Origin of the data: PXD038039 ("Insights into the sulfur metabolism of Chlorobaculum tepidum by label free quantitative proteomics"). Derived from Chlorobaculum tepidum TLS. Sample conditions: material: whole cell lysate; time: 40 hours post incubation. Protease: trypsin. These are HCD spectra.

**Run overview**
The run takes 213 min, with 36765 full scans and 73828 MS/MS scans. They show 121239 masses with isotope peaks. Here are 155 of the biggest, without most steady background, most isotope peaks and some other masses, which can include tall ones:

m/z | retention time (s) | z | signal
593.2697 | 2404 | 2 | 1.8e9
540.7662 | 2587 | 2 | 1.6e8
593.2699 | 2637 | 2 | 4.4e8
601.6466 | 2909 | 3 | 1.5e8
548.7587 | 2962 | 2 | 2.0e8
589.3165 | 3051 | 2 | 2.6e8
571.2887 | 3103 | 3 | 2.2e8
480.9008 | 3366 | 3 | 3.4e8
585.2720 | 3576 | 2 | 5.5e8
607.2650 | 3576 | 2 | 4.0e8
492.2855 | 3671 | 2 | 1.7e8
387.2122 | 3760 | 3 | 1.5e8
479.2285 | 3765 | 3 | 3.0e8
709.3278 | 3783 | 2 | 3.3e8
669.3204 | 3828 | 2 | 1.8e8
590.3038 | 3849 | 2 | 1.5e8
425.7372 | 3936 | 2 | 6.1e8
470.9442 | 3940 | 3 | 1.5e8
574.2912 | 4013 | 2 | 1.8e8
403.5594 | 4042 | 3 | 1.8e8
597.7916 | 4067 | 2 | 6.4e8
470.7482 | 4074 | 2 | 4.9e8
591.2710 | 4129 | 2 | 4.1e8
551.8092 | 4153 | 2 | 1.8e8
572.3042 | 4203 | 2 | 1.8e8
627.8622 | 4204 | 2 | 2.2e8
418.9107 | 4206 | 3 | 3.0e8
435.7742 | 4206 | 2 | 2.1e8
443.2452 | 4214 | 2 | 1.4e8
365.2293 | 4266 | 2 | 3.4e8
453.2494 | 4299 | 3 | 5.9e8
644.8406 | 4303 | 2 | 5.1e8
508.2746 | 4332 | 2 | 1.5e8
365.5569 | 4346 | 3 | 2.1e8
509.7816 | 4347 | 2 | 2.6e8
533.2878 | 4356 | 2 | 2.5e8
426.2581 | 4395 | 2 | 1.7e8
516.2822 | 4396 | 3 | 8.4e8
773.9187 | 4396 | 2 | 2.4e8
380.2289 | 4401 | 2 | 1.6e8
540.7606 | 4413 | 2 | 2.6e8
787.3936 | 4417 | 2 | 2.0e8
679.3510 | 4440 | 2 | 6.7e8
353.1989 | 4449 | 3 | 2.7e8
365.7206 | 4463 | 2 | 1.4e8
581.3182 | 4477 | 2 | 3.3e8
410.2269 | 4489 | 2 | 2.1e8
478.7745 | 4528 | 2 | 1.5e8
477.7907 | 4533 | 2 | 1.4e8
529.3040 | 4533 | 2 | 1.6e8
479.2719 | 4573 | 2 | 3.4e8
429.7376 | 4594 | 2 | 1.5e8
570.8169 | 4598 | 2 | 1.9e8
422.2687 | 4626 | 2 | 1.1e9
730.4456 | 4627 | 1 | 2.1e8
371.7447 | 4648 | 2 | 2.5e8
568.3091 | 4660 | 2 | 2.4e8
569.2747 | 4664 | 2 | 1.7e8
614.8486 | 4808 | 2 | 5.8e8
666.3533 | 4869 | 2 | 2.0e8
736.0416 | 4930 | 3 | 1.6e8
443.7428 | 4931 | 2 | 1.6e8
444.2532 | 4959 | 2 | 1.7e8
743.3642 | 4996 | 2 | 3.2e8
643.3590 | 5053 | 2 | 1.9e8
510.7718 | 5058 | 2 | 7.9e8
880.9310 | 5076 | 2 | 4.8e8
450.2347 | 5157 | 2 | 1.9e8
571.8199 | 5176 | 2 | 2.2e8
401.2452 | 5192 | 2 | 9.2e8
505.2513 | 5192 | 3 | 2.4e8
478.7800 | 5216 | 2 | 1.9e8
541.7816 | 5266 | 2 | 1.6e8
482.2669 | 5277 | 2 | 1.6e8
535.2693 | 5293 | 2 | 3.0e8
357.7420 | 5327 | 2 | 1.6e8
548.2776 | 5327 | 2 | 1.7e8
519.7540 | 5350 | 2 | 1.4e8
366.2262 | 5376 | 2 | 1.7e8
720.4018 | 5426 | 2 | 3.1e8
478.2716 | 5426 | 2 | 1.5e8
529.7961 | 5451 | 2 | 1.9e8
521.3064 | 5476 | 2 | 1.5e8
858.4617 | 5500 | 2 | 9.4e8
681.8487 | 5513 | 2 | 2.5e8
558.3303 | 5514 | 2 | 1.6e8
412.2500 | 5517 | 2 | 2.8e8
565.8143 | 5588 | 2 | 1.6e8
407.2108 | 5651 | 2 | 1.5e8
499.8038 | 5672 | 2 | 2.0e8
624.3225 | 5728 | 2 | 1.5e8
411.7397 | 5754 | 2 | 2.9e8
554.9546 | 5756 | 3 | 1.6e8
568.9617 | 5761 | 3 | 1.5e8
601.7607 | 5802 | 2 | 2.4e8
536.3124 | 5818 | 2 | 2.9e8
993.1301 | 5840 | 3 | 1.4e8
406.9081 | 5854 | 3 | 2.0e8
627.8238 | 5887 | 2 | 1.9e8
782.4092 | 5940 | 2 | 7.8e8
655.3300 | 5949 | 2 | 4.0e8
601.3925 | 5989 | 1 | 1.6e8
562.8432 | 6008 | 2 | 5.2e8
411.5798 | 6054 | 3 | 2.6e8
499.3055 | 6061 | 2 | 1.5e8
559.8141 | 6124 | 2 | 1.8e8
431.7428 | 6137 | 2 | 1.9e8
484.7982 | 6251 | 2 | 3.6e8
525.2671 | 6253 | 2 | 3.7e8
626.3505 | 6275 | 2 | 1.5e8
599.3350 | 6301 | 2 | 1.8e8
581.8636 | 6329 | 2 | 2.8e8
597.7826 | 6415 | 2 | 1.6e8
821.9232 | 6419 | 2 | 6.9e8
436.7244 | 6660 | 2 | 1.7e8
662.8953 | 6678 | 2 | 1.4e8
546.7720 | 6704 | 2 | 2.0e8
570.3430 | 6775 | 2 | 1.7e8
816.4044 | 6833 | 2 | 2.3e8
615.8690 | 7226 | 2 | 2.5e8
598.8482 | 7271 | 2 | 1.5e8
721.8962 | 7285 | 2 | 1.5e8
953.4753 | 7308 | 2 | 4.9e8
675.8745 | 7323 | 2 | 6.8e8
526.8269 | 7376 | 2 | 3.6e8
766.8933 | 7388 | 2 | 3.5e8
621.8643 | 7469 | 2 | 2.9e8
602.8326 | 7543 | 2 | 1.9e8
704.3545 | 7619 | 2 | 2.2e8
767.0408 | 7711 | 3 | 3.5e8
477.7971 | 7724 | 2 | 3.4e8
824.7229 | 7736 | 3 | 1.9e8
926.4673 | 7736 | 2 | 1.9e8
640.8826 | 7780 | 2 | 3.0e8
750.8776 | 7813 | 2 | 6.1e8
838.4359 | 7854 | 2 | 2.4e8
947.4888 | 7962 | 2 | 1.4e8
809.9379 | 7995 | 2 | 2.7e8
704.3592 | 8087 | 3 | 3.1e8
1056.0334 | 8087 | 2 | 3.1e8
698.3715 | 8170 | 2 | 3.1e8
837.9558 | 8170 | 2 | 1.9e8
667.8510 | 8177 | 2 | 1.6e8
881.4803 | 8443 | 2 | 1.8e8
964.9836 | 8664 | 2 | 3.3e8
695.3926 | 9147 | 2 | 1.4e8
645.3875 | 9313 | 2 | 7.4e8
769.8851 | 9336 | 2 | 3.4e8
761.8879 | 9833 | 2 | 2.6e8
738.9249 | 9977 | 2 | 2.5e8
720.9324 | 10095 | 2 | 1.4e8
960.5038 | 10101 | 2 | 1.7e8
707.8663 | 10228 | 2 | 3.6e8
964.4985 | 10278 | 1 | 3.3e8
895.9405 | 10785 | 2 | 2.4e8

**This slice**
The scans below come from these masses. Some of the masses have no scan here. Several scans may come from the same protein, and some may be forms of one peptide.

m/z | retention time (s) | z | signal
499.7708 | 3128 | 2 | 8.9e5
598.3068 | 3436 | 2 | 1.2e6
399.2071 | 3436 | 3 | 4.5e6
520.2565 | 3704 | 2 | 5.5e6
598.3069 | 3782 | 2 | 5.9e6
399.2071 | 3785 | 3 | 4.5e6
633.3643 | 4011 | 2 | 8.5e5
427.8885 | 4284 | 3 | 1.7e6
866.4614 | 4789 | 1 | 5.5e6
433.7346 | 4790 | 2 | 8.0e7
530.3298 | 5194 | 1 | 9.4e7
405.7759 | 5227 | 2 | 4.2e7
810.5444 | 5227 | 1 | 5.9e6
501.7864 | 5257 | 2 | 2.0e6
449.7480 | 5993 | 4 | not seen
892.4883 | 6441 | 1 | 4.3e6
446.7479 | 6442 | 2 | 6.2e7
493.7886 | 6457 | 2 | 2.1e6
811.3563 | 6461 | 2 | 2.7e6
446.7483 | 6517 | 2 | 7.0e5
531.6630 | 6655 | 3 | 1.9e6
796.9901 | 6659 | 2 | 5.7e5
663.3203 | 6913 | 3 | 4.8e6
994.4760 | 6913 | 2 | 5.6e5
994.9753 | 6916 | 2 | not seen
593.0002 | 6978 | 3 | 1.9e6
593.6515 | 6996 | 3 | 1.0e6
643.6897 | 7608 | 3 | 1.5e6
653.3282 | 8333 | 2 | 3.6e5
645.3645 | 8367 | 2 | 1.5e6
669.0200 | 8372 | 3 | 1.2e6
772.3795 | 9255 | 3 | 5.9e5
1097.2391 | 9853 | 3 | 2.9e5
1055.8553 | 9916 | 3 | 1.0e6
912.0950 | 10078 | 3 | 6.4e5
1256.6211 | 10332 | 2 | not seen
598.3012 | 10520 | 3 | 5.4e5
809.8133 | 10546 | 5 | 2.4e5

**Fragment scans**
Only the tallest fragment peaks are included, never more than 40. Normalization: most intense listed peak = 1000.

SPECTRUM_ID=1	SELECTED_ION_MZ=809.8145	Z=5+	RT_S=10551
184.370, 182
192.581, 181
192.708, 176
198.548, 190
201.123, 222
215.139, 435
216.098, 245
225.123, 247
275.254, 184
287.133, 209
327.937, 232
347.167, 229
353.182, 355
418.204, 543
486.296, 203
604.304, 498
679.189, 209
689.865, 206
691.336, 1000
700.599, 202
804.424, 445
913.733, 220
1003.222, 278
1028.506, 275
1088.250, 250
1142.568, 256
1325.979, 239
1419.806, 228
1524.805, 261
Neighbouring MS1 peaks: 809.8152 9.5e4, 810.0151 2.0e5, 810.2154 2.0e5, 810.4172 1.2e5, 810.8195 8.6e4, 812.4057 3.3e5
Peptide call: ELQTNALSTISLLTHTANTMEQQHHGTIAVISSVAGDR
Confidence: toss-up, 60%
Annotated peaks: y3+ = 347.167, y4+ = 418.204, y6+ = 604.304, y7+ = 691.336, y8+ = 804.424, b2-H2O+ = 225.123, b3-H2O+ = 353.182, a2+ = 215.139, internal-LS = 201.123, internal-TN = 216.098, internal-TNA = 287.133

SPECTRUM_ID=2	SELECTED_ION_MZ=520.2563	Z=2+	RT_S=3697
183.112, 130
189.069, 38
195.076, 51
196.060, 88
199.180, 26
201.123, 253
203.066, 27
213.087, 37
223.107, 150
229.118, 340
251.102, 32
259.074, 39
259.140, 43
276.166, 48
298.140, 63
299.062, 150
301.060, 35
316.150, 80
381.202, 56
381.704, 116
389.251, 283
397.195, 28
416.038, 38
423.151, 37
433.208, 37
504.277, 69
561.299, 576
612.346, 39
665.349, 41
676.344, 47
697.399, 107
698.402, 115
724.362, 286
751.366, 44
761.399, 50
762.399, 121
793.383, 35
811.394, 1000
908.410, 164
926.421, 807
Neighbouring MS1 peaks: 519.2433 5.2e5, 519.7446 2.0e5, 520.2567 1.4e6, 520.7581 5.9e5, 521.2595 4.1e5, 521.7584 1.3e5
Peptide call: IDSYGDITR
Confidence: near certain, 99%
Annotated peaks: y2+ = 276.166, y3+ = 389.251, y4+ = 504.277, y5+ = 561.299, y6+ = 724.362, y7+ = 811.394, y8+ = 926.421, b2+ = 229.118, b3+ = 316.150, y2-NH3+ = 259.140, y7-H2O+ = 793.383, y7-H2O++ = 397.195, y8-H2O+ = 908.410, b3-H2O+ = 298.140, a2+ = 201.123, internal-DS = 203.066, internal-SY-CO = 223.107, internal-SY = 251.102, internal-DSYG = 423.151

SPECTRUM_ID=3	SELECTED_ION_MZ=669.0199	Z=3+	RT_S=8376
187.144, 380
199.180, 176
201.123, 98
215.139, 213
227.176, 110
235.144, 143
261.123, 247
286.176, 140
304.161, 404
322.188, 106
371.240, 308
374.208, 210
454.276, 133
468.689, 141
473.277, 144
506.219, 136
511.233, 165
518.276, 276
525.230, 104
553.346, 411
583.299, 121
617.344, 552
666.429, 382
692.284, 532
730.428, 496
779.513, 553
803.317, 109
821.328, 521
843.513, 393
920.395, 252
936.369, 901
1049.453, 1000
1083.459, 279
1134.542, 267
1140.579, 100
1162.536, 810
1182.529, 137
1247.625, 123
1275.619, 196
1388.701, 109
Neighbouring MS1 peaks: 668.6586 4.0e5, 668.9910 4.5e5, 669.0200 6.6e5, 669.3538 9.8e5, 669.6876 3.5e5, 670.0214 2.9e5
Peptide call: YEERQDDLIILVM(ox)PVR
Confidence: near certain, 99%
Annotated peaks: y3+ = 371.240, y4+ = 518.276, y5+ = 617.344, y6+ = 730.428, y7+ = 843.513, b7+ = 936.369, b7++ = 468.689, b8+ = 1049.453, b8++ = 525.230, b9+ = 1162.536, b10+ = 1275.619, b11+ = 1388.701, y4-CH4SO+ = 454.276, y5-CH4SO+ = 553.346, y6-CH4SO+ = 666.429, y7-CH4SO+ = 779.513, a9+ = 1134.542, a10+ = 1247.625, internal-LI-CO = 199.180, internal-LI = 227.176, internal-ILVM(ox) = 473.277

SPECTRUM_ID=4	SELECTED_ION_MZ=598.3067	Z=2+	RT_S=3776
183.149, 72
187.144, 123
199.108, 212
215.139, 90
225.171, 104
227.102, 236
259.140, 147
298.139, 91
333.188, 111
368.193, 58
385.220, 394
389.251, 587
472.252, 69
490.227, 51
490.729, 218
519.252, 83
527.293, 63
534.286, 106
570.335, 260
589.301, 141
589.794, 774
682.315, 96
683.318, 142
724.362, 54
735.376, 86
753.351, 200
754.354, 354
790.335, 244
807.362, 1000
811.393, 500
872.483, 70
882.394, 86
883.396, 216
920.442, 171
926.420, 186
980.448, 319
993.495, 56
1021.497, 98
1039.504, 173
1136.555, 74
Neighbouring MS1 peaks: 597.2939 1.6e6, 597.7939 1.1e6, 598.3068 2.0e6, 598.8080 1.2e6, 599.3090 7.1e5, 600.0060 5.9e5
Compared with scan 2, this peptide measures about 156.10 Da heavier. Recurring here: that scan's y3+, y6+, y7+ and y8+. Moved by the same mass: that scan's b2+ to 385.220 (b3+ here), b3+ to 472.252 (b4+ here).
Peptide call: RIDSYGDITR
Confidence: near certain, 99%
Annotated peaks: y3+ = 389.251, y6+ = 724.362, y7+ = 811.393, y8+ = 926.420, y9+ = 1039.504, b3+ = 385.220, b4+ = 472.252, b7+ = 807.362, b8+ = 920.442, b9+ = 1021.497, y2-NH3+ = 259.140, b3-NH3+ = 368.193, b7-NH3+ = 790.335, a9+ = 993.495, precursor-H2O++ = 589.301, precursor-NH3++ = 589.794
Likely co-fragmented peptide: LTPEAYADSAR/2 at m/z 597.29, with b2+ = 215.139, y3+ = 333.188, y5+ = 519.252, y6+ = 682.315, y7+ = 753.351, y8+ = 882.394

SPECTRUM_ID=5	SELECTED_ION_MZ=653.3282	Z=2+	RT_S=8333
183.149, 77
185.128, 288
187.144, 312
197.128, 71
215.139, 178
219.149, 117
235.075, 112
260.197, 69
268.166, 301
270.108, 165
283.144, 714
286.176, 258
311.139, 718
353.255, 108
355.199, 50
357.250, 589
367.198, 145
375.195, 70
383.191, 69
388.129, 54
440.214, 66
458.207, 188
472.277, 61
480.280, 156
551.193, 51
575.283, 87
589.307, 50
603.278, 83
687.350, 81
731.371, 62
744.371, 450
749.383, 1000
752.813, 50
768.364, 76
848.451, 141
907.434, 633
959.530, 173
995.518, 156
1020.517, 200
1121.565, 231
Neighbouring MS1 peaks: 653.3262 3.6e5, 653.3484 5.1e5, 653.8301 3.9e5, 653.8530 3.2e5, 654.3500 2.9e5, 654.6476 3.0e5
Peptide call: FYFVPGDLGYK
Confidence: near certain, 99%
Annotated peaks: y3+ = 367.198, y4+ = 480.280, y7+ = 749.383, y7++ = 375.195, y8+ = 848.451, y9+ = 995.518, b2+ = 311.139, b3+ = 458.207, y7-H2O+ = 731.371, a2+ = 283.144, internal-PGD = 270.108, internal-PGDL = 383.191, internal-PGDLG = 440.214, internal-PGDLGY = 603.278

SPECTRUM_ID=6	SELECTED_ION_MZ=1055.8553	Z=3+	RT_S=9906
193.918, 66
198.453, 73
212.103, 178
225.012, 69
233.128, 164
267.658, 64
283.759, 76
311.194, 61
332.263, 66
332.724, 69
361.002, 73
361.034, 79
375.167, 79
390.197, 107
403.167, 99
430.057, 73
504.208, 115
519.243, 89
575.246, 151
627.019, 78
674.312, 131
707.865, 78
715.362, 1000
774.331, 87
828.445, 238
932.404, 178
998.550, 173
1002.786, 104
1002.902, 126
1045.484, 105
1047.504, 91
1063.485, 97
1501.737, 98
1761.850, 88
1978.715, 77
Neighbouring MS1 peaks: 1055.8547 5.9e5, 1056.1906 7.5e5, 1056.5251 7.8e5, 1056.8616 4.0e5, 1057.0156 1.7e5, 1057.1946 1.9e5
Peptide call: TATM(ox)ELESALIVEPYPNYEAVIPVENEK
Confidence: very likely, 90%
Annotated peaks: y3+ = 390.197, y4+ = 519.243, y6+ = 715.362, y7+ = 828.445, y9+ = 998.550, b10+ = 1063.485, b14+ = 1501.737, b16+ = 1761.850, b4-H2O+ = 403.167, b7-H2O+ = 774.331, b9-H2O+ = 932.404, b10-H2O+ = 1045.484, internal-PN = 212.103, internal-YPN = 375.167, internal-PNYE = 504.208, internal-PNYEA = 575.246, internal-PNYEAV = 674.312

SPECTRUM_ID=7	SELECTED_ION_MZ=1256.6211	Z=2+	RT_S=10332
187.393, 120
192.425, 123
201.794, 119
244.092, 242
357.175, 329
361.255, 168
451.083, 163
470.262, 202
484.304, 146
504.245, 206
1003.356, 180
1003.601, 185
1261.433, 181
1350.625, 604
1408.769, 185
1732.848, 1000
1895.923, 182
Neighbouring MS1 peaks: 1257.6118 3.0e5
Peptide call: GADILFYPTAIGWATSETSQEVR
Confidence: very likely, 90%
Annotated peaks: y12+ = 1350.625, y16+ = 1732.848, y17+ = 1895.923, b3+ = 244.092, b4+ = 357.175, b5+ = 470.262

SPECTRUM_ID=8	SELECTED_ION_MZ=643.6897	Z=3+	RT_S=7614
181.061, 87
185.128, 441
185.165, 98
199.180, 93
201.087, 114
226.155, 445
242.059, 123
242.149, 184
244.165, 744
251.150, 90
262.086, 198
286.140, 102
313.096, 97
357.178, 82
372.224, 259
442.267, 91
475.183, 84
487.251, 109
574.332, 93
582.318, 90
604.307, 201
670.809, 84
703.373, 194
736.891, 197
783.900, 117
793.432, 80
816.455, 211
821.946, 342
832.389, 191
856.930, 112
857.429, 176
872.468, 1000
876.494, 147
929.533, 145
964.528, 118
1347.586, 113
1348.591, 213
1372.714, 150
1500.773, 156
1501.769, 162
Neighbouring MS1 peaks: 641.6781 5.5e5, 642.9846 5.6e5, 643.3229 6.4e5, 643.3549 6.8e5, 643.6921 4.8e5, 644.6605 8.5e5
Peptide call: ADAAELIEKGIITGGMIPK isolated at M+2
Confidence: toss-up, 60%
Annotated peaks: y2+ = 244.165, y7+ = 703.373, y8+ = 816.455, y9+ = 929.533, y2-H2O+ = 226.155

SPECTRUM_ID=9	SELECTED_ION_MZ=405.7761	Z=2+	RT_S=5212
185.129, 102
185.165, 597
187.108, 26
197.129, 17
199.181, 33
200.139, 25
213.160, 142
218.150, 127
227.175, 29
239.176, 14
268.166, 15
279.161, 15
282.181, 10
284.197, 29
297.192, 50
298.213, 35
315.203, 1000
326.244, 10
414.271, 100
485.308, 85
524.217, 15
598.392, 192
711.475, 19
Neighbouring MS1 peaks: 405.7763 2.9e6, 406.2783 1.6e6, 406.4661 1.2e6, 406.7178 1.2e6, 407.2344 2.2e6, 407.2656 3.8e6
Peptide call: VILAVPAK
Confidence: near certain, 99%
Annotated peaks: y2+ = 218.150, y3+ = 315.203, y4+ = 414.271, y5+ = 485.308, y6+ = 598.392, y7+ = 711.475, b2+ = 213.160, b3+ = 326.244, y2-H2O+ = 200.139, y3-H2O+ = 297.192, a2+ = 185.165, internal-LA = 185.129, internal-VP = 197.129, internal-IL-CO = 199.181, internal-IL = 227.175, internal-AVP = 268.166, internal-LAV = 284.197, internal-ILA = 298.213

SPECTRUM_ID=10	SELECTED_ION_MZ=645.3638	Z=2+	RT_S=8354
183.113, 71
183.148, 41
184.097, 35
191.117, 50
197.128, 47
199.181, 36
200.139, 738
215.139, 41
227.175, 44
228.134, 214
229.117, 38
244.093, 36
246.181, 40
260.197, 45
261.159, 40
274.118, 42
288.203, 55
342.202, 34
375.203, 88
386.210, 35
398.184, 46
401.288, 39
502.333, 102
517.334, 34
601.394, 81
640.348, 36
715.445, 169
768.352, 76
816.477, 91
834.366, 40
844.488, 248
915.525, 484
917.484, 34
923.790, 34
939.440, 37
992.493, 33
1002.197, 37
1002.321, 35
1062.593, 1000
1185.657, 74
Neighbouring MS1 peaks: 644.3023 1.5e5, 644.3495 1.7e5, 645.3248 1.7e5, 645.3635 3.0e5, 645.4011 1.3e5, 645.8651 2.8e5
Peptide call: NIFAENVTLLR
Confidence: near certain, 99%
Annotated peaks: y2+ = 288.203, y3+ = 401.288, y4+ = 502.333, y6+ = 715.445, y7+ = 844.488, y8+ = 915.525, y9+ = 1062.593, b2+ = 228.134, b3+ = 375.203, a2+ = 200.139, internal-TL-H2O = 197.128, internal-LL-CO = 199.181, internal-TL = 215.139, internal-LL = 227.175, internal-EN = 244.093, internal-IF = 261.159

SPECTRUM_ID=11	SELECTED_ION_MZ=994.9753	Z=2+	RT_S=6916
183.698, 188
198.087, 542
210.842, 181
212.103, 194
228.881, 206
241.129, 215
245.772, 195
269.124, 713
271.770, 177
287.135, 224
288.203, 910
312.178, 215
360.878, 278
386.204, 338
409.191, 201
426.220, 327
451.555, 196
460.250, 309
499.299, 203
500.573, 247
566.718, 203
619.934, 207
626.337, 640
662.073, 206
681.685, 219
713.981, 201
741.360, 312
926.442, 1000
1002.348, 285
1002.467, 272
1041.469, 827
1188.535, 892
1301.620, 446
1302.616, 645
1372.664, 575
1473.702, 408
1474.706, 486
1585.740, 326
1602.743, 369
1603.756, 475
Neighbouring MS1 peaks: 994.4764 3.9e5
Peptide call: GASAVETALFDANDTVNHR isolated at M+1
Confidence: near certain, 99%
Annotated peaks: y2+ = 312.178, y3+ = 426.220, y5+ = 626.337, y6+ = 741.360, y8+ = 926.442, y9+ = 1041.469, y10+ = 1188.535, y11+ = 1301.620, y12+ = 1372.664, y13+ = 1473.702, y14+ = 1602.743, b4+ = 287.135, b5+ = 386.204, y3-NH3+ = 409.191, b3-H2O+ = 198.087, b4-H2O+ = 269.124, y11+ M+1 = 1302.616, y13+ M+1 = 1474.706, y14+ M+1 = 1603.756

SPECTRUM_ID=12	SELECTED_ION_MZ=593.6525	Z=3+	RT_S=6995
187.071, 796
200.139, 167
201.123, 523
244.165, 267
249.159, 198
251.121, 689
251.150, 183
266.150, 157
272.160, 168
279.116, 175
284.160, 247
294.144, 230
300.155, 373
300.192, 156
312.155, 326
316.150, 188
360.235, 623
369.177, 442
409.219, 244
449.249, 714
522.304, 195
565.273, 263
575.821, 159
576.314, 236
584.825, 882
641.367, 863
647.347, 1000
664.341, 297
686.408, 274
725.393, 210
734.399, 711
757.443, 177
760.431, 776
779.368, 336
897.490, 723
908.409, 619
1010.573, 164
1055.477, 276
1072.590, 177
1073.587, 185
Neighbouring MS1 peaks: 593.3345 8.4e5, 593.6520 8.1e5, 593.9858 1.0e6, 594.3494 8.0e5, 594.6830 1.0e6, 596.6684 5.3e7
Peptide call: (pyro)-QSIGELGTIHIATDKGR
Confidence: near certain, 99%
Annotated peaks: y3+ = 360.235, y5+ = 576.314, y6+ = 647.347, y7+ = 760.431, y8+ = 897.490, y8++ = 449.249, y9+ = 1010.573, y11++ = 584.825, y12++ = 641.367, y14++ = 734.399, b3+ = 312.155, b4+ = 369.177, y11-H2O++ = 575.821, y14-H2O++ = 725.393, b3-H2O+ = 294.144, a3+ = 284.160, internal-GE = 187.071, internal-SI = 201.123, internal-IH = 251.150, internal-LGT = 272.160, internal-IGE = 300.155, internal-GTIH = 409.219

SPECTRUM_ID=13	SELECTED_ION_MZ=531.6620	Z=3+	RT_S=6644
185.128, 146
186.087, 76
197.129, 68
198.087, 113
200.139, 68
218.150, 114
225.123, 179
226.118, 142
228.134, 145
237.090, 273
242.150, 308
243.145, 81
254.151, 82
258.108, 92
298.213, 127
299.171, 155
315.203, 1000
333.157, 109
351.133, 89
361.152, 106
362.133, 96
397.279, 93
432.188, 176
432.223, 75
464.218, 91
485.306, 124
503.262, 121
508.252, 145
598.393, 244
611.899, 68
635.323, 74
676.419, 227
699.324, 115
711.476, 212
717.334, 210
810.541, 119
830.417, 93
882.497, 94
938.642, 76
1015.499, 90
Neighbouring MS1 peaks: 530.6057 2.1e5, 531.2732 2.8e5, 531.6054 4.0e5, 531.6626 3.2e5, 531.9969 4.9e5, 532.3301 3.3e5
Compared with scan 9, this peptide measures about 782.43 Da heavier. Recurring here: scan 9's y2+, y3+, y5+, y6+ and y7+.
Peptide call: LQEAVNKVILAVPAK
Confidence: near certain, 99%
Annotated peaks: y2+ = 218.150, y3+ = 315.203, y5+ = 485.306, y6+ = 598.393, y7+ = 711.476, y8+ = 810.541, y9+ = 938.642, y12++ = 611.899, y13++ = 676.419, b2+ = 242.150, b8+ = 882.497, y2-H2O+ = 200.139, b2-NH3+ = 225.123, internal-LA = 185.128, internal-VP = 197.129, internal-NK = 243.145, internal-QE = 258.108, internal-ILA = 298.213, internal-VILA = 397.279

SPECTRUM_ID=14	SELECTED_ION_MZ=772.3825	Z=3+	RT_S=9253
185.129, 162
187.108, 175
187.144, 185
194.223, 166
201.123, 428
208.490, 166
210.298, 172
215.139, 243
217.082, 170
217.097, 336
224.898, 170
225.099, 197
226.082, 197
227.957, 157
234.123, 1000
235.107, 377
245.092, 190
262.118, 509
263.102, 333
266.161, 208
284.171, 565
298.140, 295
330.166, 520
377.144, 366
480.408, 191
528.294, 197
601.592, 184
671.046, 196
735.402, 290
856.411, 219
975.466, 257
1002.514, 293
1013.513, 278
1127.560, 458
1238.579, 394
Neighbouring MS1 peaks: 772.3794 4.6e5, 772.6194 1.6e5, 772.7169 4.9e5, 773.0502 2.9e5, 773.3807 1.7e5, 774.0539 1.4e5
Peptide call: NFDLSIELQQNELQDMIHK
Confidence: very likely, 90%
Annotated peaks: y2+ = 284.171, y4+ = 528.294, y8+ = 1013.513, y9+ = 1127.560, b2+ = 262.118, b3+ = 377.144, y2-H2O+ = 266.161, y10-NH3+ = 1238.579, b2-NH3+ = 245.092, a2+ = 234.123, internal-SIE = 330.166

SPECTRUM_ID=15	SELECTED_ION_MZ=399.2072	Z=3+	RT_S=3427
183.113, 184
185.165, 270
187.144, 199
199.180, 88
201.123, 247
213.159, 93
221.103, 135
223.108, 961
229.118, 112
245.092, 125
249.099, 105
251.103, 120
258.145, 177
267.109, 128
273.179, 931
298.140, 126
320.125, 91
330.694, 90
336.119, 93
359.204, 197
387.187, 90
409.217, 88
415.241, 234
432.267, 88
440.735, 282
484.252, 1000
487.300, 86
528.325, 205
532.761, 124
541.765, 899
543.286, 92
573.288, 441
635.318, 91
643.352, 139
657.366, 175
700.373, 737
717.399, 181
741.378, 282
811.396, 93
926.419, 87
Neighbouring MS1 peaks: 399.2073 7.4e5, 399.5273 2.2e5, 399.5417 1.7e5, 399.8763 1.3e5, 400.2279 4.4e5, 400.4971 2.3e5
Relative to scan 2, the neutral mass is about 156.10 Da heavier. Shared peaks include scan 2's b2+. Shifted by that mass: that scan's y2+ to 432.267 (y3+ here), y5+ to 717.399 (y6+ here).
Peptide call: IDSYGDITRR
Confidence: near certain, 99%
Annotated peaks: y3+ = 432.267, y4++ = 273.179, y5++ = 330.694, y6+ = 717.399, y6++ = 359.204, y7++ = 440.735, y8++ = 484.252, y9++ = 541.765, b2+ = 229.118, y3-NH3+ = 415.241, y4-NH3+ = 528.325, y5-NH3+ = 643.352, y6-NH3+ = 700.373, y9-H2O++ = 532.761, b3-H2O+ = 298.140, a2+ = 201.123, internal-SY-CO = 223.108, internal-SY = 251.103, internal-YGD = 336.119, internal-GDIT = 387.187

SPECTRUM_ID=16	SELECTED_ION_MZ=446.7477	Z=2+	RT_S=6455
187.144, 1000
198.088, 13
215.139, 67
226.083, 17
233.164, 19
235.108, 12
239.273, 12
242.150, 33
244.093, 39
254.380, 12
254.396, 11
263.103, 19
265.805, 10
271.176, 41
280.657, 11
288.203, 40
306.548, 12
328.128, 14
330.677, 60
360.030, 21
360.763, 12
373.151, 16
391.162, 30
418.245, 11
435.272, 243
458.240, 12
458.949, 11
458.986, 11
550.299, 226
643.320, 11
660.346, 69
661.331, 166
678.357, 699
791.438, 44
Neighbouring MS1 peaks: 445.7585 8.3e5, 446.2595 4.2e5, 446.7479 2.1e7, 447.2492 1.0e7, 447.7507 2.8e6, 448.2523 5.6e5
Peptide call: TLQDFLR
Confidence: near certain, 99%
Annotated peaks: y2+ = 288.203, y3+ = 435.272, y4+ = 550.299, y5+ = 678.357, y6+ = 791.438, b2+ = 215.139, y2-NH3+ = 271.176, y3-NH3+ = 418.245, y5-H2O+ = 660.346, y5-NH3+ = 661.331, y5-H2O++ = 330.677, a2+ = 187.144, internal-DF-CO = 235.108, internal-LQ = 242.150, internal-QD = 244.093, internal-DF = 263.103, internal-QDF = 391.162

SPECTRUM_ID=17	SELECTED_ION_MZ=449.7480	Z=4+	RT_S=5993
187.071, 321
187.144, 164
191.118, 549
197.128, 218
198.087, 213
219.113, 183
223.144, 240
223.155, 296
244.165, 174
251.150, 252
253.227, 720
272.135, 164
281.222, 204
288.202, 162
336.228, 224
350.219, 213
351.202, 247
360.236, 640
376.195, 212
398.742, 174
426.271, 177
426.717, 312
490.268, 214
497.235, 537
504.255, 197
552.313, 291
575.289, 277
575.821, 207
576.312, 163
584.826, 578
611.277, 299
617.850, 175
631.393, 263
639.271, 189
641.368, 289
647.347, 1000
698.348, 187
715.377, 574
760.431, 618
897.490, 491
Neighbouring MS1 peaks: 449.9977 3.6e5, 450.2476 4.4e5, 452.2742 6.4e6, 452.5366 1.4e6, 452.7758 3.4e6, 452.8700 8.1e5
Relative to scan 12, the neutral mass is about 17.03 Da heavier. Recurring here: that scan's y3+, y5+, y6+, y7+, y8+, y11++ and y12++.
Peptide call: QSIGELGTIHIATDKGR
Confidence: very likely, 90%
Annotated peaks: y3+ = 360.236, y5+ = 576.312, y6+ = 647.347, y7+ = 760.431, y8+ = 897.490, y11++ = 584.826, y12++ = 641.368, y11-H2O++ = 575.821, b2-H2O+ = 198.087, b5-H2O+ = 497.235

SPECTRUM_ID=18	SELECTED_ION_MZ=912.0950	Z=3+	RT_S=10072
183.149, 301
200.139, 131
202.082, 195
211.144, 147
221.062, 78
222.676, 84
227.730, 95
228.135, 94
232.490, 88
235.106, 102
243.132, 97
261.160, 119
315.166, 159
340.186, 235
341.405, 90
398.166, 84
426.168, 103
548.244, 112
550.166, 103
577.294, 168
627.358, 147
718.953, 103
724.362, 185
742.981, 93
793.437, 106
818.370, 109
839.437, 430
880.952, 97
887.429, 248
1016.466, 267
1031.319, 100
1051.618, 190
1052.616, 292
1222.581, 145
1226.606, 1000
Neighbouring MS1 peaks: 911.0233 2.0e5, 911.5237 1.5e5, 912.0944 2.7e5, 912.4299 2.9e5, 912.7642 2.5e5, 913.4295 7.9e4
Peptide call: TM(ox)GVDQAVNYANDLPLEYFSEVSR
Confidence: very likely, 90%
Annotated peaks: y5+ = 577.294, y6+ = 724.362, y7+ = 887.429, y8+ = 1016.466, y10+ = 1226.606, b8+ = 818.370, internal-PLE = 340.186

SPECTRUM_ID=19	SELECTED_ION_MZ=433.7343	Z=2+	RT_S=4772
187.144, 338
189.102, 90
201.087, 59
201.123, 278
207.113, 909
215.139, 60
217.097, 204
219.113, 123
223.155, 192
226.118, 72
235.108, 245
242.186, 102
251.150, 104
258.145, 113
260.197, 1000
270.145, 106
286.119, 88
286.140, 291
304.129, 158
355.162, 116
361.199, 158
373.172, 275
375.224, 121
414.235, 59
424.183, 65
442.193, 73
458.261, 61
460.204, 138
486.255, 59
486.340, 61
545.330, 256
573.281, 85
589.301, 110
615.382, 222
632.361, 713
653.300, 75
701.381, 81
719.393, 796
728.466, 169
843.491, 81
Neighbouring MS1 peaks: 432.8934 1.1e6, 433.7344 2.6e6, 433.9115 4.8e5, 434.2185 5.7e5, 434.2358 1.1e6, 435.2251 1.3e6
Peptide call: FSSIGDLK
Confidence: near certain, 99%
Annotated peaks: y2+ = 260.197, y3+ = 375.224, y5+ = 545.330, y6+ = 632.361, y7+ = 719.393, b2+ = 235.108, y2-H2O+ = 242.186, y4-H2O+ = 414.235, y7-H2O+ = 701.381, b2-H2O+ = 217.097, b3-H2O+ = 304.129, a2+ = 207.113, internal-SI = 201.123, internal-SIG = 258.145, internal-IGD = 286.140, internal-SIGD = 373.172

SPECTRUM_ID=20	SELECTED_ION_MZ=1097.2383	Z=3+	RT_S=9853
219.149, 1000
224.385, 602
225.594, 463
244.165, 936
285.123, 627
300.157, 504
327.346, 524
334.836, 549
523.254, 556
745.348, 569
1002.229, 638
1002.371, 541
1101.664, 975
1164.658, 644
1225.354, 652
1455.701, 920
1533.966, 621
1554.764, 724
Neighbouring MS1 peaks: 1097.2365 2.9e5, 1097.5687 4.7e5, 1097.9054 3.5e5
Peptide call: FVEAALSHIETEQVSIEMSSPTTAVLFKPK
Confidence: toss-up, 60%
Annotated peaks: y2+ = 244.165, y10+ = 1101.664, b13+ = 1455.701, b14+ = 1554.764, a2+ = 219.149, internal-VEA = 300.157

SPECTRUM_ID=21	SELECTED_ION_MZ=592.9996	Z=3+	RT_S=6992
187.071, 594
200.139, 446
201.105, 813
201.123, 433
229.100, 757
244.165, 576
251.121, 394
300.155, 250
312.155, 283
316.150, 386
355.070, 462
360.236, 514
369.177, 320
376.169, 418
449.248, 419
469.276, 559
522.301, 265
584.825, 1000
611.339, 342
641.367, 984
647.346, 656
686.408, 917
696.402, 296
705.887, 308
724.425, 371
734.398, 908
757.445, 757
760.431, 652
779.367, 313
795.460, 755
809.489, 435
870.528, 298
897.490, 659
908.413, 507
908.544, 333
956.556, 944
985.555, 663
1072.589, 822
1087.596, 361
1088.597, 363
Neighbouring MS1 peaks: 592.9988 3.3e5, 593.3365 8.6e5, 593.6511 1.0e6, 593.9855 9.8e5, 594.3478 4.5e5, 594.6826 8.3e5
Peptide call: NLKQEQQLALTSYIK
Confidence: very likely, 90%
Annotated peaks: y5+ = 611.339, y6+ = 724.425, y7+ = 795.460, y8+ = 908.544, a2+ = 200.139

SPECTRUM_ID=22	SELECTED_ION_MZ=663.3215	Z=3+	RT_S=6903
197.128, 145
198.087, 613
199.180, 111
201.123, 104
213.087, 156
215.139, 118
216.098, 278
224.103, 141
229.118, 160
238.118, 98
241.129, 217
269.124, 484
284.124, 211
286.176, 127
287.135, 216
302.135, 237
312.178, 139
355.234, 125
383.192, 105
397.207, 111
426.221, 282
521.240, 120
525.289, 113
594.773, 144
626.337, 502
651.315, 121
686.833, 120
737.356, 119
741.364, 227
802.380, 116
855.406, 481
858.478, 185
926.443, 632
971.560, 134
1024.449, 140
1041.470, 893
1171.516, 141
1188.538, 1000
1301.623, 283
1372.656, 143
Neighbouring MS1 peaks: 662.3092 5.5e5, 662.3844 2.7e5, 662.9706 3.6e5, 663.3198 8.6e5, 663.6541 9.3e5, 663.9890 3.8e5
Peptide call: GASAVETALFDANDTVNHR
Confidence: near certain, 99%
Annotated peaks: y2+ = 312.178, y3+ = 426.221, y4+ = 525.289, y5+ = 626.337, y6+ = 741.364, y7+ = 855.406, y8+ = 926.443, y9+ = 1041.470, y9++ = 521.240, y10+ = 1188.538, y10++ = 594.773, y11+ = 1301.623, y11++ = 651.315, y12+ = 1372.656, y12++ = 686.833, y13++ = 737.356, b3+ = 216.098, b4+ = 287.135, y9-NH3+ = 1024.449, y10-NH3+ = 1171.516, b3-H2O+ = 198.087, b4-H2O+ = 269.124, internal-TV = 201.123, internal-VE = 229.118, internal-ETA-H2O = 284.124, internal-TAL = 286.176, internal-ETA = 302.135

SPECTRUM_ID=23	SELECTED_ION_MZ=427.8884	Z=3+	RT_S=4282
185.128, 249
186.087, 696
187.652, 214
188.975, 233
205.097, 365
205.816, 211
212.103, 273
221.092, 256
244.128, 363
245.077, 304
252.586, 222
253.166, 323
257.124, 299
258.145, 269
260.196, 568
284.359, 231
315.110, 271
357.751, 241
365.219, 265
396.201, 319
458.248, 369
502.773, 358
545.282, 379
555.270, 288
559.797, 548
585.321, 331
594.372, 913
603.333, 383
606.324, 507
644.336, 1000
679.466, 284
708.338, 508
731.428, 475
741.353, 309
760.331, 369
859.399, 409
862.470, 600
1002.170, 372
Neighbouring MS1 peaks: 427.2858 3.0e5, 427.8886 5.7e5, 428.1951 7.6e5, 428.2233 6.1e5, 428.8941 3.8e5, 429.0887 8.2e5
Peptide call: YGGAAMKDEVLK
Confidence: near certain, 99%
Annotated peaks: y2+ = 260.196, y5+ = 603.333, y6+ = 731.428, y7+ = 862.470, y9++ = 502.773, y11++ = 559.797, b2+ = 221.092, y5-H2O+ = 585.321, y8-H2O++ = 458.248, internal-GGA = 186.087, internal-GGAA = 257.124

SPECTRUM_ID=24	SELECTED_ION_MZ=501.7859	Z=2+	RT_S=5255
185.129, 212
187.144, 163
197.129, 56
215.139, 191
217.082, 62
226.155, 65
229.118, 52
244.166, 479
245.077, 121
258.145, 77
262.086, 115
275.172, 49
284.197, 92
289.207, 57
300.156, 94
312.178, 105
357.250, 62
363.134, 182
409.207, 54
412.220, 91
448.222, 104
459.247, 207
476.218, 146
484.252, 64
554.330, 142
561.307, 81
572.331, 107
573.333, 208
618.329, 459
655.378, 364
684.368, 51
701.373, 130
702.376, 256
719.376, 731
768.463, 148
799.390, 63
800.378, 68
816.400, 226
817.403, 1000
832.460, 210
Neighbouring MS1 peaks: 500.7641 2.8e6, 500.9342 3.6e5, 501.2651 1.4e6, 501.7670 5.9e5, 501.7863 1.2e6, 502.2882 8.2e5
Peptide call: GIITGGM(ox)IPK
Confidence: near certain, 99%
Annotated peaks: y2+ = 244.166, y3+ = 357.250, y5+ = 561.307, y6+ = 618.329, y7+ = 719.376, y8+ = 832.460, b3+ = 284.197, y2-H2O+ = 226.155, y6-CH4SO+ = 554.330, y7-CH4SO+ = 655.378, y8-CH4SO+ = 768.463, internal-GGM(ox) = 262.086, internal-TGGM(ox) = 363.134
Likely co-fragmented peptide: AIDEIFHR/2 at m/z 500.76, with b2+ = 185.129, b3+ = 300.156, y2+ = 312.178, y3+ = 459.247, y4+ = 572.331, y5+ = 701.373, y6+ = 816.400

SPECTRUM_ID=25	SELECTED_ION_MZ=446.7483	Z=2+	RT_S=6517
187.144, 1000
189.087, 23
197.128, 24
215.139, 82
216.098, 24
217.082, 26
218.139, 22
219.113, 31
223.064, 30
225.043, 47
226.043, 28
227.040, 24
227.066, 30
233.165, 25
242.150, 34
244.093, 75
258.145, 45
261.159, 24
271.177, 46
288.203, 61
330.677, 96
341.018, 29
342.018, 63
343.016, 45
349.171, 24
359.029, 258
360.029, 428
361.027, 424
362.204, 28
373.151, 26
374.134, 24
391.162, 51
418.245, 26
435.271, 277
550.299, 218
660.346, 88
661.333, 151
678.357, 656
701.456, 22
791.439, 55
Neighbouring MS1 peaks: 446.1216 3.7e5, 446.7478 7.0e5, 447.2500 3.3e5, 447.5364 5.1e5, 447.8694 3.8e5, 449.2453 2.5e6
Same precursor as scan 16. The peaks in common include that scan's b2+, y2+, y3+, y4+, y5+ and y6+.
Peptide call: TLQDFLR
Confidence: near certain, 99%
Annotated peaks: y2+ = 288.203, y3+ = 435.271, y4+ = 550.299, y5+ = 678.357, y6+ = 791.439, b2+ = 215.139, y2-NH3+ = 271.177, y3-NH3+ = 418.245, y5-H2O+ = 660.346, y5-NH3+ = 661.333, y5-H2O++ = 330.677, b2-H2O+ = 197.128, a2+ = 187.144, internal-QD-CO = 216.098, internal-FL-CO = 233.165, internal-LQ = 242.150, internal-QD = 244.093, internal-FL = 261.159, internal-QDF = 391.162

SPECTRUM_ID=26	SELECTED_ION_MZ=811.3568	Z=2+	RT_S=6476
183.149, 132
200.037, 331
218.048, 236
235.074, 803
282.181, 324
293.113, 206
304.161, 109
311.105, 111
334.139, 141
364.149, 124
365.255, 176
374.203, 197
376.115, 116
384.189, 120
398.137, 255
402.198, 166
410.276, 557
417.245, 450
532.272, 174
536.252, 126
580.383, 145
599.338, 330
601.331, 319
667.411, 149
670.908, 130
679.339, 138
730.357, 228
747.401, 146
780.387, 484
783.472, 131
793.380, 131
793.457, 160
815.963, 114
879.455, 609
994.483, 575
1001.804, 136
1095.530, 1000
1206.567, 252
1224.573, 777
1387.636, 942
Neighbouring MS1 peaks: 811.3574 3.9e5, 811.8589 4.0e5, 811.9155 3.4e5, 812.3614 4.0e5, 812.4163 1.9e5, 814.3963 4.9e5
Peptide call: SM(ox)YETDVTFDIER
Confidence: near certain, 99%
Annotated peaks: y2+ = 304.161, y3+ = 417.245, y4+ = 532.272, y5+ = 679.339, y6+ = 780.387, y7+ = 879.455, y8+ = 994.483, y9+ = 1095.530, y10+ = 1224.573, y11+ = 1387.636, b2+ = 235.074, b3+ = 398.137, y10-H2O+ = 1206.567, b3-CH4SO+ = 334.139, internal-YE = 293.113, internal-M(ox)Y = 311.105, internal-TFD = 364.149

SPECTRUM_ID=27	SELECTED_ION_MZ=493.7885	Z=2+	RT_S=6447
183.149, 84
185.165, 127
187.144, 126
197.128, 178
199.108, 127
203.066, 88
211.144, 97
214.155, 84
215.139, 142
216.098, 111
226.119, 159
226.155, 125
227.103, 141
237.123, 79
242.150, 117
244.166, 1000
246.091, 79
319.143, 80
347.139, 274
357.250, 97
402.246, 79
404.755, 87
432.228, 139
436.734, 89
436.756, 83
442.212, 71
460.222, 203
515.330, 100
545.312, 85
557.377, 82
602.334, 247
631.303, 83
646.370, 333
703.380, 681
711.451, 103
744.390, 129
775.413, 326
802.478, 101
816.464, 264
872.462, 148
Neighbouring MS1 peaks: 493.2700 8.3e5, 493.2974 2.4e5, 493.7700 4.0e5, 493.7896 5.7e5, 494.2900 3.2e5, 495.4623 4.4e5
Compared with scan 24, this peptide measures about 15.99 Da lighter. Recurring here: scan 24's y2+ and y3+. Shifted by that mass: that scan's y5+ to 545.312, y6+ to 602.334, y7+ to 703.380, y8+ to 816.464.
Peptide call: GIITGGMIPK
Confidence: near certain, 99%
Annotated peaks: y2+ = 244.166, y3+ = 357.250, y5+ = 545.312, y6+ = 602.334, y7+ = 703.380, y8+ = 816.464, y2-H2O+ = 226.155, internal-TGG = 216.098, internal-GGM = 246.091, internal-TGGM = 347.139
Likely co-fragmented peptide: LPEMLLNR/2 at m/z 493.28, with b2+ = 211.144, y3+ = 402.246, y4+ = 515.330, y5+ = 646.370, y6+ = 775.413, y7+ = 872.462

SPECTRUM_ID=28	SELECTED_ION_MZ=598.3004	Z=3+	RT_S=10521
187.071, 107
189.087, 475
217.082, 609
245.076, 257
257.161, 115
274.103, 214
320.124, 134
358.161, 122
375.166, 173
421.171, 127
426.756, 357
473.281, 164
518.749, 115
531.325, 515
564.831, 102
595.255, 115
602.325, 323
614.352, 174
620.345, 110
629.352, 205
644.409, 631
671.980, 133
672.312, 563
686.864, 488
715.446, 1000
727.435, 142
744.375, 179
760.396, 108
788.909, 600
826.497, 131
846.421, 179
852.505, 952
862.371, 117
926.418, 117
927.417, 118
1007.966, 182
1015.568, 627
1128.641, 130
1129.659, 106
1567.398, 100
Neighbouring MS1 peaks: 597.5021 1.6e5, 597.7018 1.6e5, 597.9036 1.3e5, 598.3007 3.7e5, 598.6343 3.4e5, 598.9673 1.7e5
Peptide call: TDGFDELYHAIGSIVR
Confidence: near certain, 99%
Annotated peaks: y5+ = 531.325, y6+ = 644.409, y7+ = 715.446, y8+ = 852.505, y8++ = 426.756, y9+ = 1015.568, y10++ = 564.831, y11++ = 629.352, y12++ = 686.864, y13++ = 760.396, y14++ = 788.909, y15++ = 846.421, b2+ = 217.082, b3+ = 274.103, b4+ = 421.171, y2-NH3+ = 257.161, y11-H2O++ = 620.345, a2+ = 189.087, internal-DE = 245.076, internal-DGF = 320.124, internal-DEL = 358.161

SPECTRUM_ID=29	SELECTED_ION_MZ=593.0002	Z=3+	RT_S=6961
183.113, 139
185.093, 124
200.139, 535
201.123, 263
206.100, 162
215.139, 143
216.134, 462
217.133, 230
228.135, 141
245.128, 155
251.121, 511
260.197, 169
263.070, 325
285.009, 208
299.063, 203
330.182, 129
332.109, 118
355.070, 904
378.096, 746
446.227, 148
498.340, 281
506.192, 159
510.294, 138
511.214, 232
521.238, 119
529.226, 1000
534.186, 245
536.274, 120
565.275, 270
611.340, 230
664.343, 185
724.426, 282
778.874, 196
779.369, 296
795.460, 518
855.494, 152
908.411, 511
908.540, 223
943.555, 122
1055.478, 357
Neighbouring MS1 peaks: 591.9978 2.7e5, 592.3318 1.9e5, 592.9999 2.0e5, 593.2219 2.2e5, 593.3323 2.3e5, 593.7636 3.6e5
The same precursor as scan 21. The peaks in common include scan 21's y5+, y6+, y7+ and y8+.
Peptide call: NLKQEQQLALTSYIK
Confidence: near certain, 99%
Annotated peaks: y2+ = 260.197, y4+ = 510.294, y5+ = 611.340, y6+ = 724.426, y7+ = 795.460, y8+ = 908.540, b2+ = 228.135, a2+ = 200.139
Likely co-fragmented peptide: MFEDVFNER/2 at m/z 593.76, with y4+ = 565.275, y5+ = 664.343, y6+ = 779.369, y7+ = 908.411, y8+ = 1055.478

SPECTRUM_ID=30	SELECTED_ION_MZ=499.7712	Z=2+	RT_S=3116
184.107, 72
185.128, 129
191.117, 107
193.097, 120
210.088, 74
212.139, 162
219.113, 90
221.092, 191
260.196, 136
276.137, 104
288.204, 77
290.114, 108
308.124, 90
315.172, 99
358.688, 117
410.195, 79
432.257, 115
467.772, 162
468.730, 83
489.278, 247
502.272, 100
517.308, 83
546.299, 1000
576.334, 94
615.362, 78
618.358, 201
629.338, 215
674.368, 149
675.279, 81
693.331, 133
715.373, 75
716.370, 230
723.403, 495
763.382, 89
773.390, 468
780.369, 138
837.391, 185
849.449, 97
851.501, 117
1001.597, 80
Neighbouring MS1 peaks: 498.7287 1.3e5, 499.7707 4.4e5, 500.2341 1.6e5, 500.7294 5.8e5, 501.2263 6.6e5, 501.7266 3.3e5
Peptide call: M(ox)KFNTTIK
Confidence: very likely, 90%
Annotated peaks: y2+ = 260.196, y5+ = 576.334, y6+ = 723.403, y7+ = 851.501, b2+ = 276.137, b2-CH4SO+ = 212.139, precursor-CH4SO++ = 467.772

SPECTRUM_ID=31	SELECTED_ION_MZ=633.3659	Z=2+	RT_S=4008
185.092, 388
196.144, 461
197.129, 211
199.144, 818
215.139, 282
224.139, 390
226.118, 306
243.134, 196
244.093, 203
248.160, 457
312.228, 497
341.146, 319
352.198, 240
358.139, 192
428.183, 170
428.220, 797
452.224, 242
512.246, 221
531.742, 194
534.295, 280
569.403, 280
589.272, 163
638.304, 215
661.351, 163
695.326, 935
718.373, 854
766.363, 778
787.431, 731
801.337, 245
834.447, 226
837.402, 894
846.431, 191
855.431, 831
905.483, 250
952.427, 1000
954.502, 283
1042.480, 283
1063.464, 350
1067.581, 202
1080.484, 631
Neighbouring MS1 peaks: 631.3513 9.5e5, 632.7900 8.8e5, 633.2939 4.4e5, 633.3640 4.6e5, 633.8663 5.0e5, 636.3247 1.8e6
Peptide call: VVIVHGGGDAITK
Confidence: near certain, 99%
Annotated peaks: y2+ = 248.160, y7+ = 661.351, y8+ = 718.373, y9+ = 855.431, y9++ = 428.220, y10+ = 954.502, y11+ = 1067.581, y11++ = 534.295, b2+ = 199.144, b3+ = 312.228, b9+ = 834.447, b10+ = 905.483, internal-GDA = 244.093
Likely co-fragmented peptide: SPQDAAGWYNR/2 at m/z 632.79, with b2+ = 185.092, y3+ = 452.224, y4+ = 638.304, y5+ = 695.326, y6+ = 766.363, y7+ = 837.402, y8+ = 952.427, y9+ = 1080.484

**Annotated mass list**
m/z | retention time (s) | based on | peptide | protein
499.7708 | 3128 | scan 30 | M(ox)KFNTTIK | dnaN
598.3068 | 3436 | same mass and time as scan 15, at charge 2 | IDSYGDITRR | Carbon-nitrogen hydrolase family protein (Q8KCB4)
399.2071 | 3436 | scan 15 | IDSYGDITRR | Carbon-nitrogen hydrolase family protein (Q8KCB4)
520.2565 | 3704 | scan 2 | IDSYGDITR | Carbon-nitrogen hydrolase family protein (Q8KCB4)
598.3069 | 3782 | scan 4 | RIDSYGDITR | Carbon-nitrogen hydrolase family protein (Q8KCB4)
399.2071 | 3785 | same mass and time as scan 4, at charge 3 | RIDSYGDITR | Carbon-nitrogen hydrolase family protein (Q8KCB4)
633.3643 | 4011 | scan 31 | VVIVHGGGDAITK | argB
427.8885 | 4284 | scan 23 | YGGAAMKDEVLK | argB
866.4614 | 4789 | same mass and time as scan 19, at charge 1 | FSSIGDLK | dnaN
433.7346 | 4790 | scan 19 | FSSIGDLK | dnaN
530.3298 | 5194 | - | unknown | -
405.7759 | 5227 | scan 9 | VILAVPAK | dnaN
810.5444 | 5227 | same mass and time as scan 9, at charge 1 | VILAVPAK | dnaN
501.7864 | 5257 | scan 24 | GIITGGM(ox)IPK | argB
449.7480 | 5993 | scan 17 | QSIGELGTIHIATDKGR | dnaN
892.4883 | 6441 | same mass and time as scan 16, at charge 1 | TLQDFLR | dnaN
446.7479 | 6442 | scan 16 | TLQDFLR | dnaN
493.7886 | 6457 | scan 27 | GIITGGMIPK | argB
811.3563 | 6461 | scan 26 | SM(ox)YETDVTFDIER | dnaN
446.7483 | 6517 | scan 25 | TLQDFLR | dnaN
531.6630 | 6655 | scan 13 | LQEAVNKVILAVPAK | dnaN
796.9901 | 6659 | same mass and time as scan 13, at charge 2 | LQEAVNKVILAVPAK | dnaN
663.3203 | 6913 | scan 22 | GASAVETALFDANDTVNHR | Oxidoreductase, short-chain dehydrogenase/reductase family (Q8KG01)
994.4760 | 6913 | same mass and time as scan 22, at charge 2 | GASAVETALFDANDTVNHR | Oxidoreductase, short-chain dehydrogenase/reductase family (Q8KG01)
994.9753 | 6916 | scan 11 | GASAVETALFDANDTVNHR isolated at M+1 | Oxidoreductase, short-chain dehydrogenase/reductase family (Q8KG01)
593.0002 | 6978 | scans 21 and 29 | NLKQEQQLALTSYIK | Uncharacterized protein (Q8KCV6)
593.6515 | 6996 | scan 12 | (pyro)-QSIGELGTIHIATDKGR | dnaN
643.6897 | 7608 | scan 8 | ADAAELIEKGIITGGMIPK isolated at M+2 (uncertain) | argB, if the peptide is right
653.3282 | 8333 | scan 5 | FYFVPGDLGYK | Carbon-nitrogen hydrolase family protein (Q8KCB4)
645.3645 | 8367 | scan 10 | NIFAENVTLLR | argB
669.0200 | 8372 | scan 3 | YEERQDDLIILVM(ox)PVR | dnaN
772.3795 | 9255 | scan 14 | NFDLSIELQQNELQDMIHK | dnaN
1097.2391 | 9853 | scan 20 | FVEAALSHIETEQVSIEMSSPTTAVLFKPK (uncertain) | dnaN, if the peptide is right
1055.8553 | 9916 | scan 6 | TATM(ox)ELESALIVEPYPNYEAVIPVENEK | dnaN
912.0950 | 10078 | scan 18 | TM(ox)GVDQAVNYANDLPLEYFSEVSR | Uncharacterized protein (Q8KCV6)
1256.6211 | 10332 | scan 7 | GADILFYPTAIGWATSETSQEVR | Carbon-nitrogen hydrolase family protein (Q8KCB4)
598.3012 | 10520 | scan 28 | TDGFDELYHAIGSIVR | Uncharacterized protein (Q8KCV6)
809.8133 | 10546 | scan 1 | ELQTNALSTISLLTHTANTMEQQHHGTIAVISSVAGDR (uncertain) | Oxidoreductase, short-chain dehydrogenase/reductase family (Q8KG01), if the peptide is right

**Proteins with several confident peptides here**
- Scans 2, 4, 5, 7 and 15: 5 peptides of Carbon-nitrogen hydrolase family protein (CT1510, Q8KCB4). These scans cover residues 131-141, 171-193 and 277-287 of its 291 residues.
- Scans 3, 6, 9, 12, 13, 14, 16, 17, 19, 25, 26 and 30: 10 peptides of Beta sliding clamp (dnaN, Q8KGG7). These scans cover residues 1-8, 10-24, 73-109, 126-144, 231-258, 277-284 and 356-371 of its 374 residues. Scan 20 may belong here too.
- Scans 10, 23, 24, 27 and 31: 4 peptides of Acetylglutamate kinase (argB, P59297). These scans cover residues 21-43, 49-61 and 221-230 of its 285 residues. Scan 8 may belong here too.
- Scans 18, 21, 28 and 29: 3 peptides of Uncharacterized protein (CT1304, Q8KCV6). These scans cover residues 21-35, 42-57 and 83-106 of its 185 residues.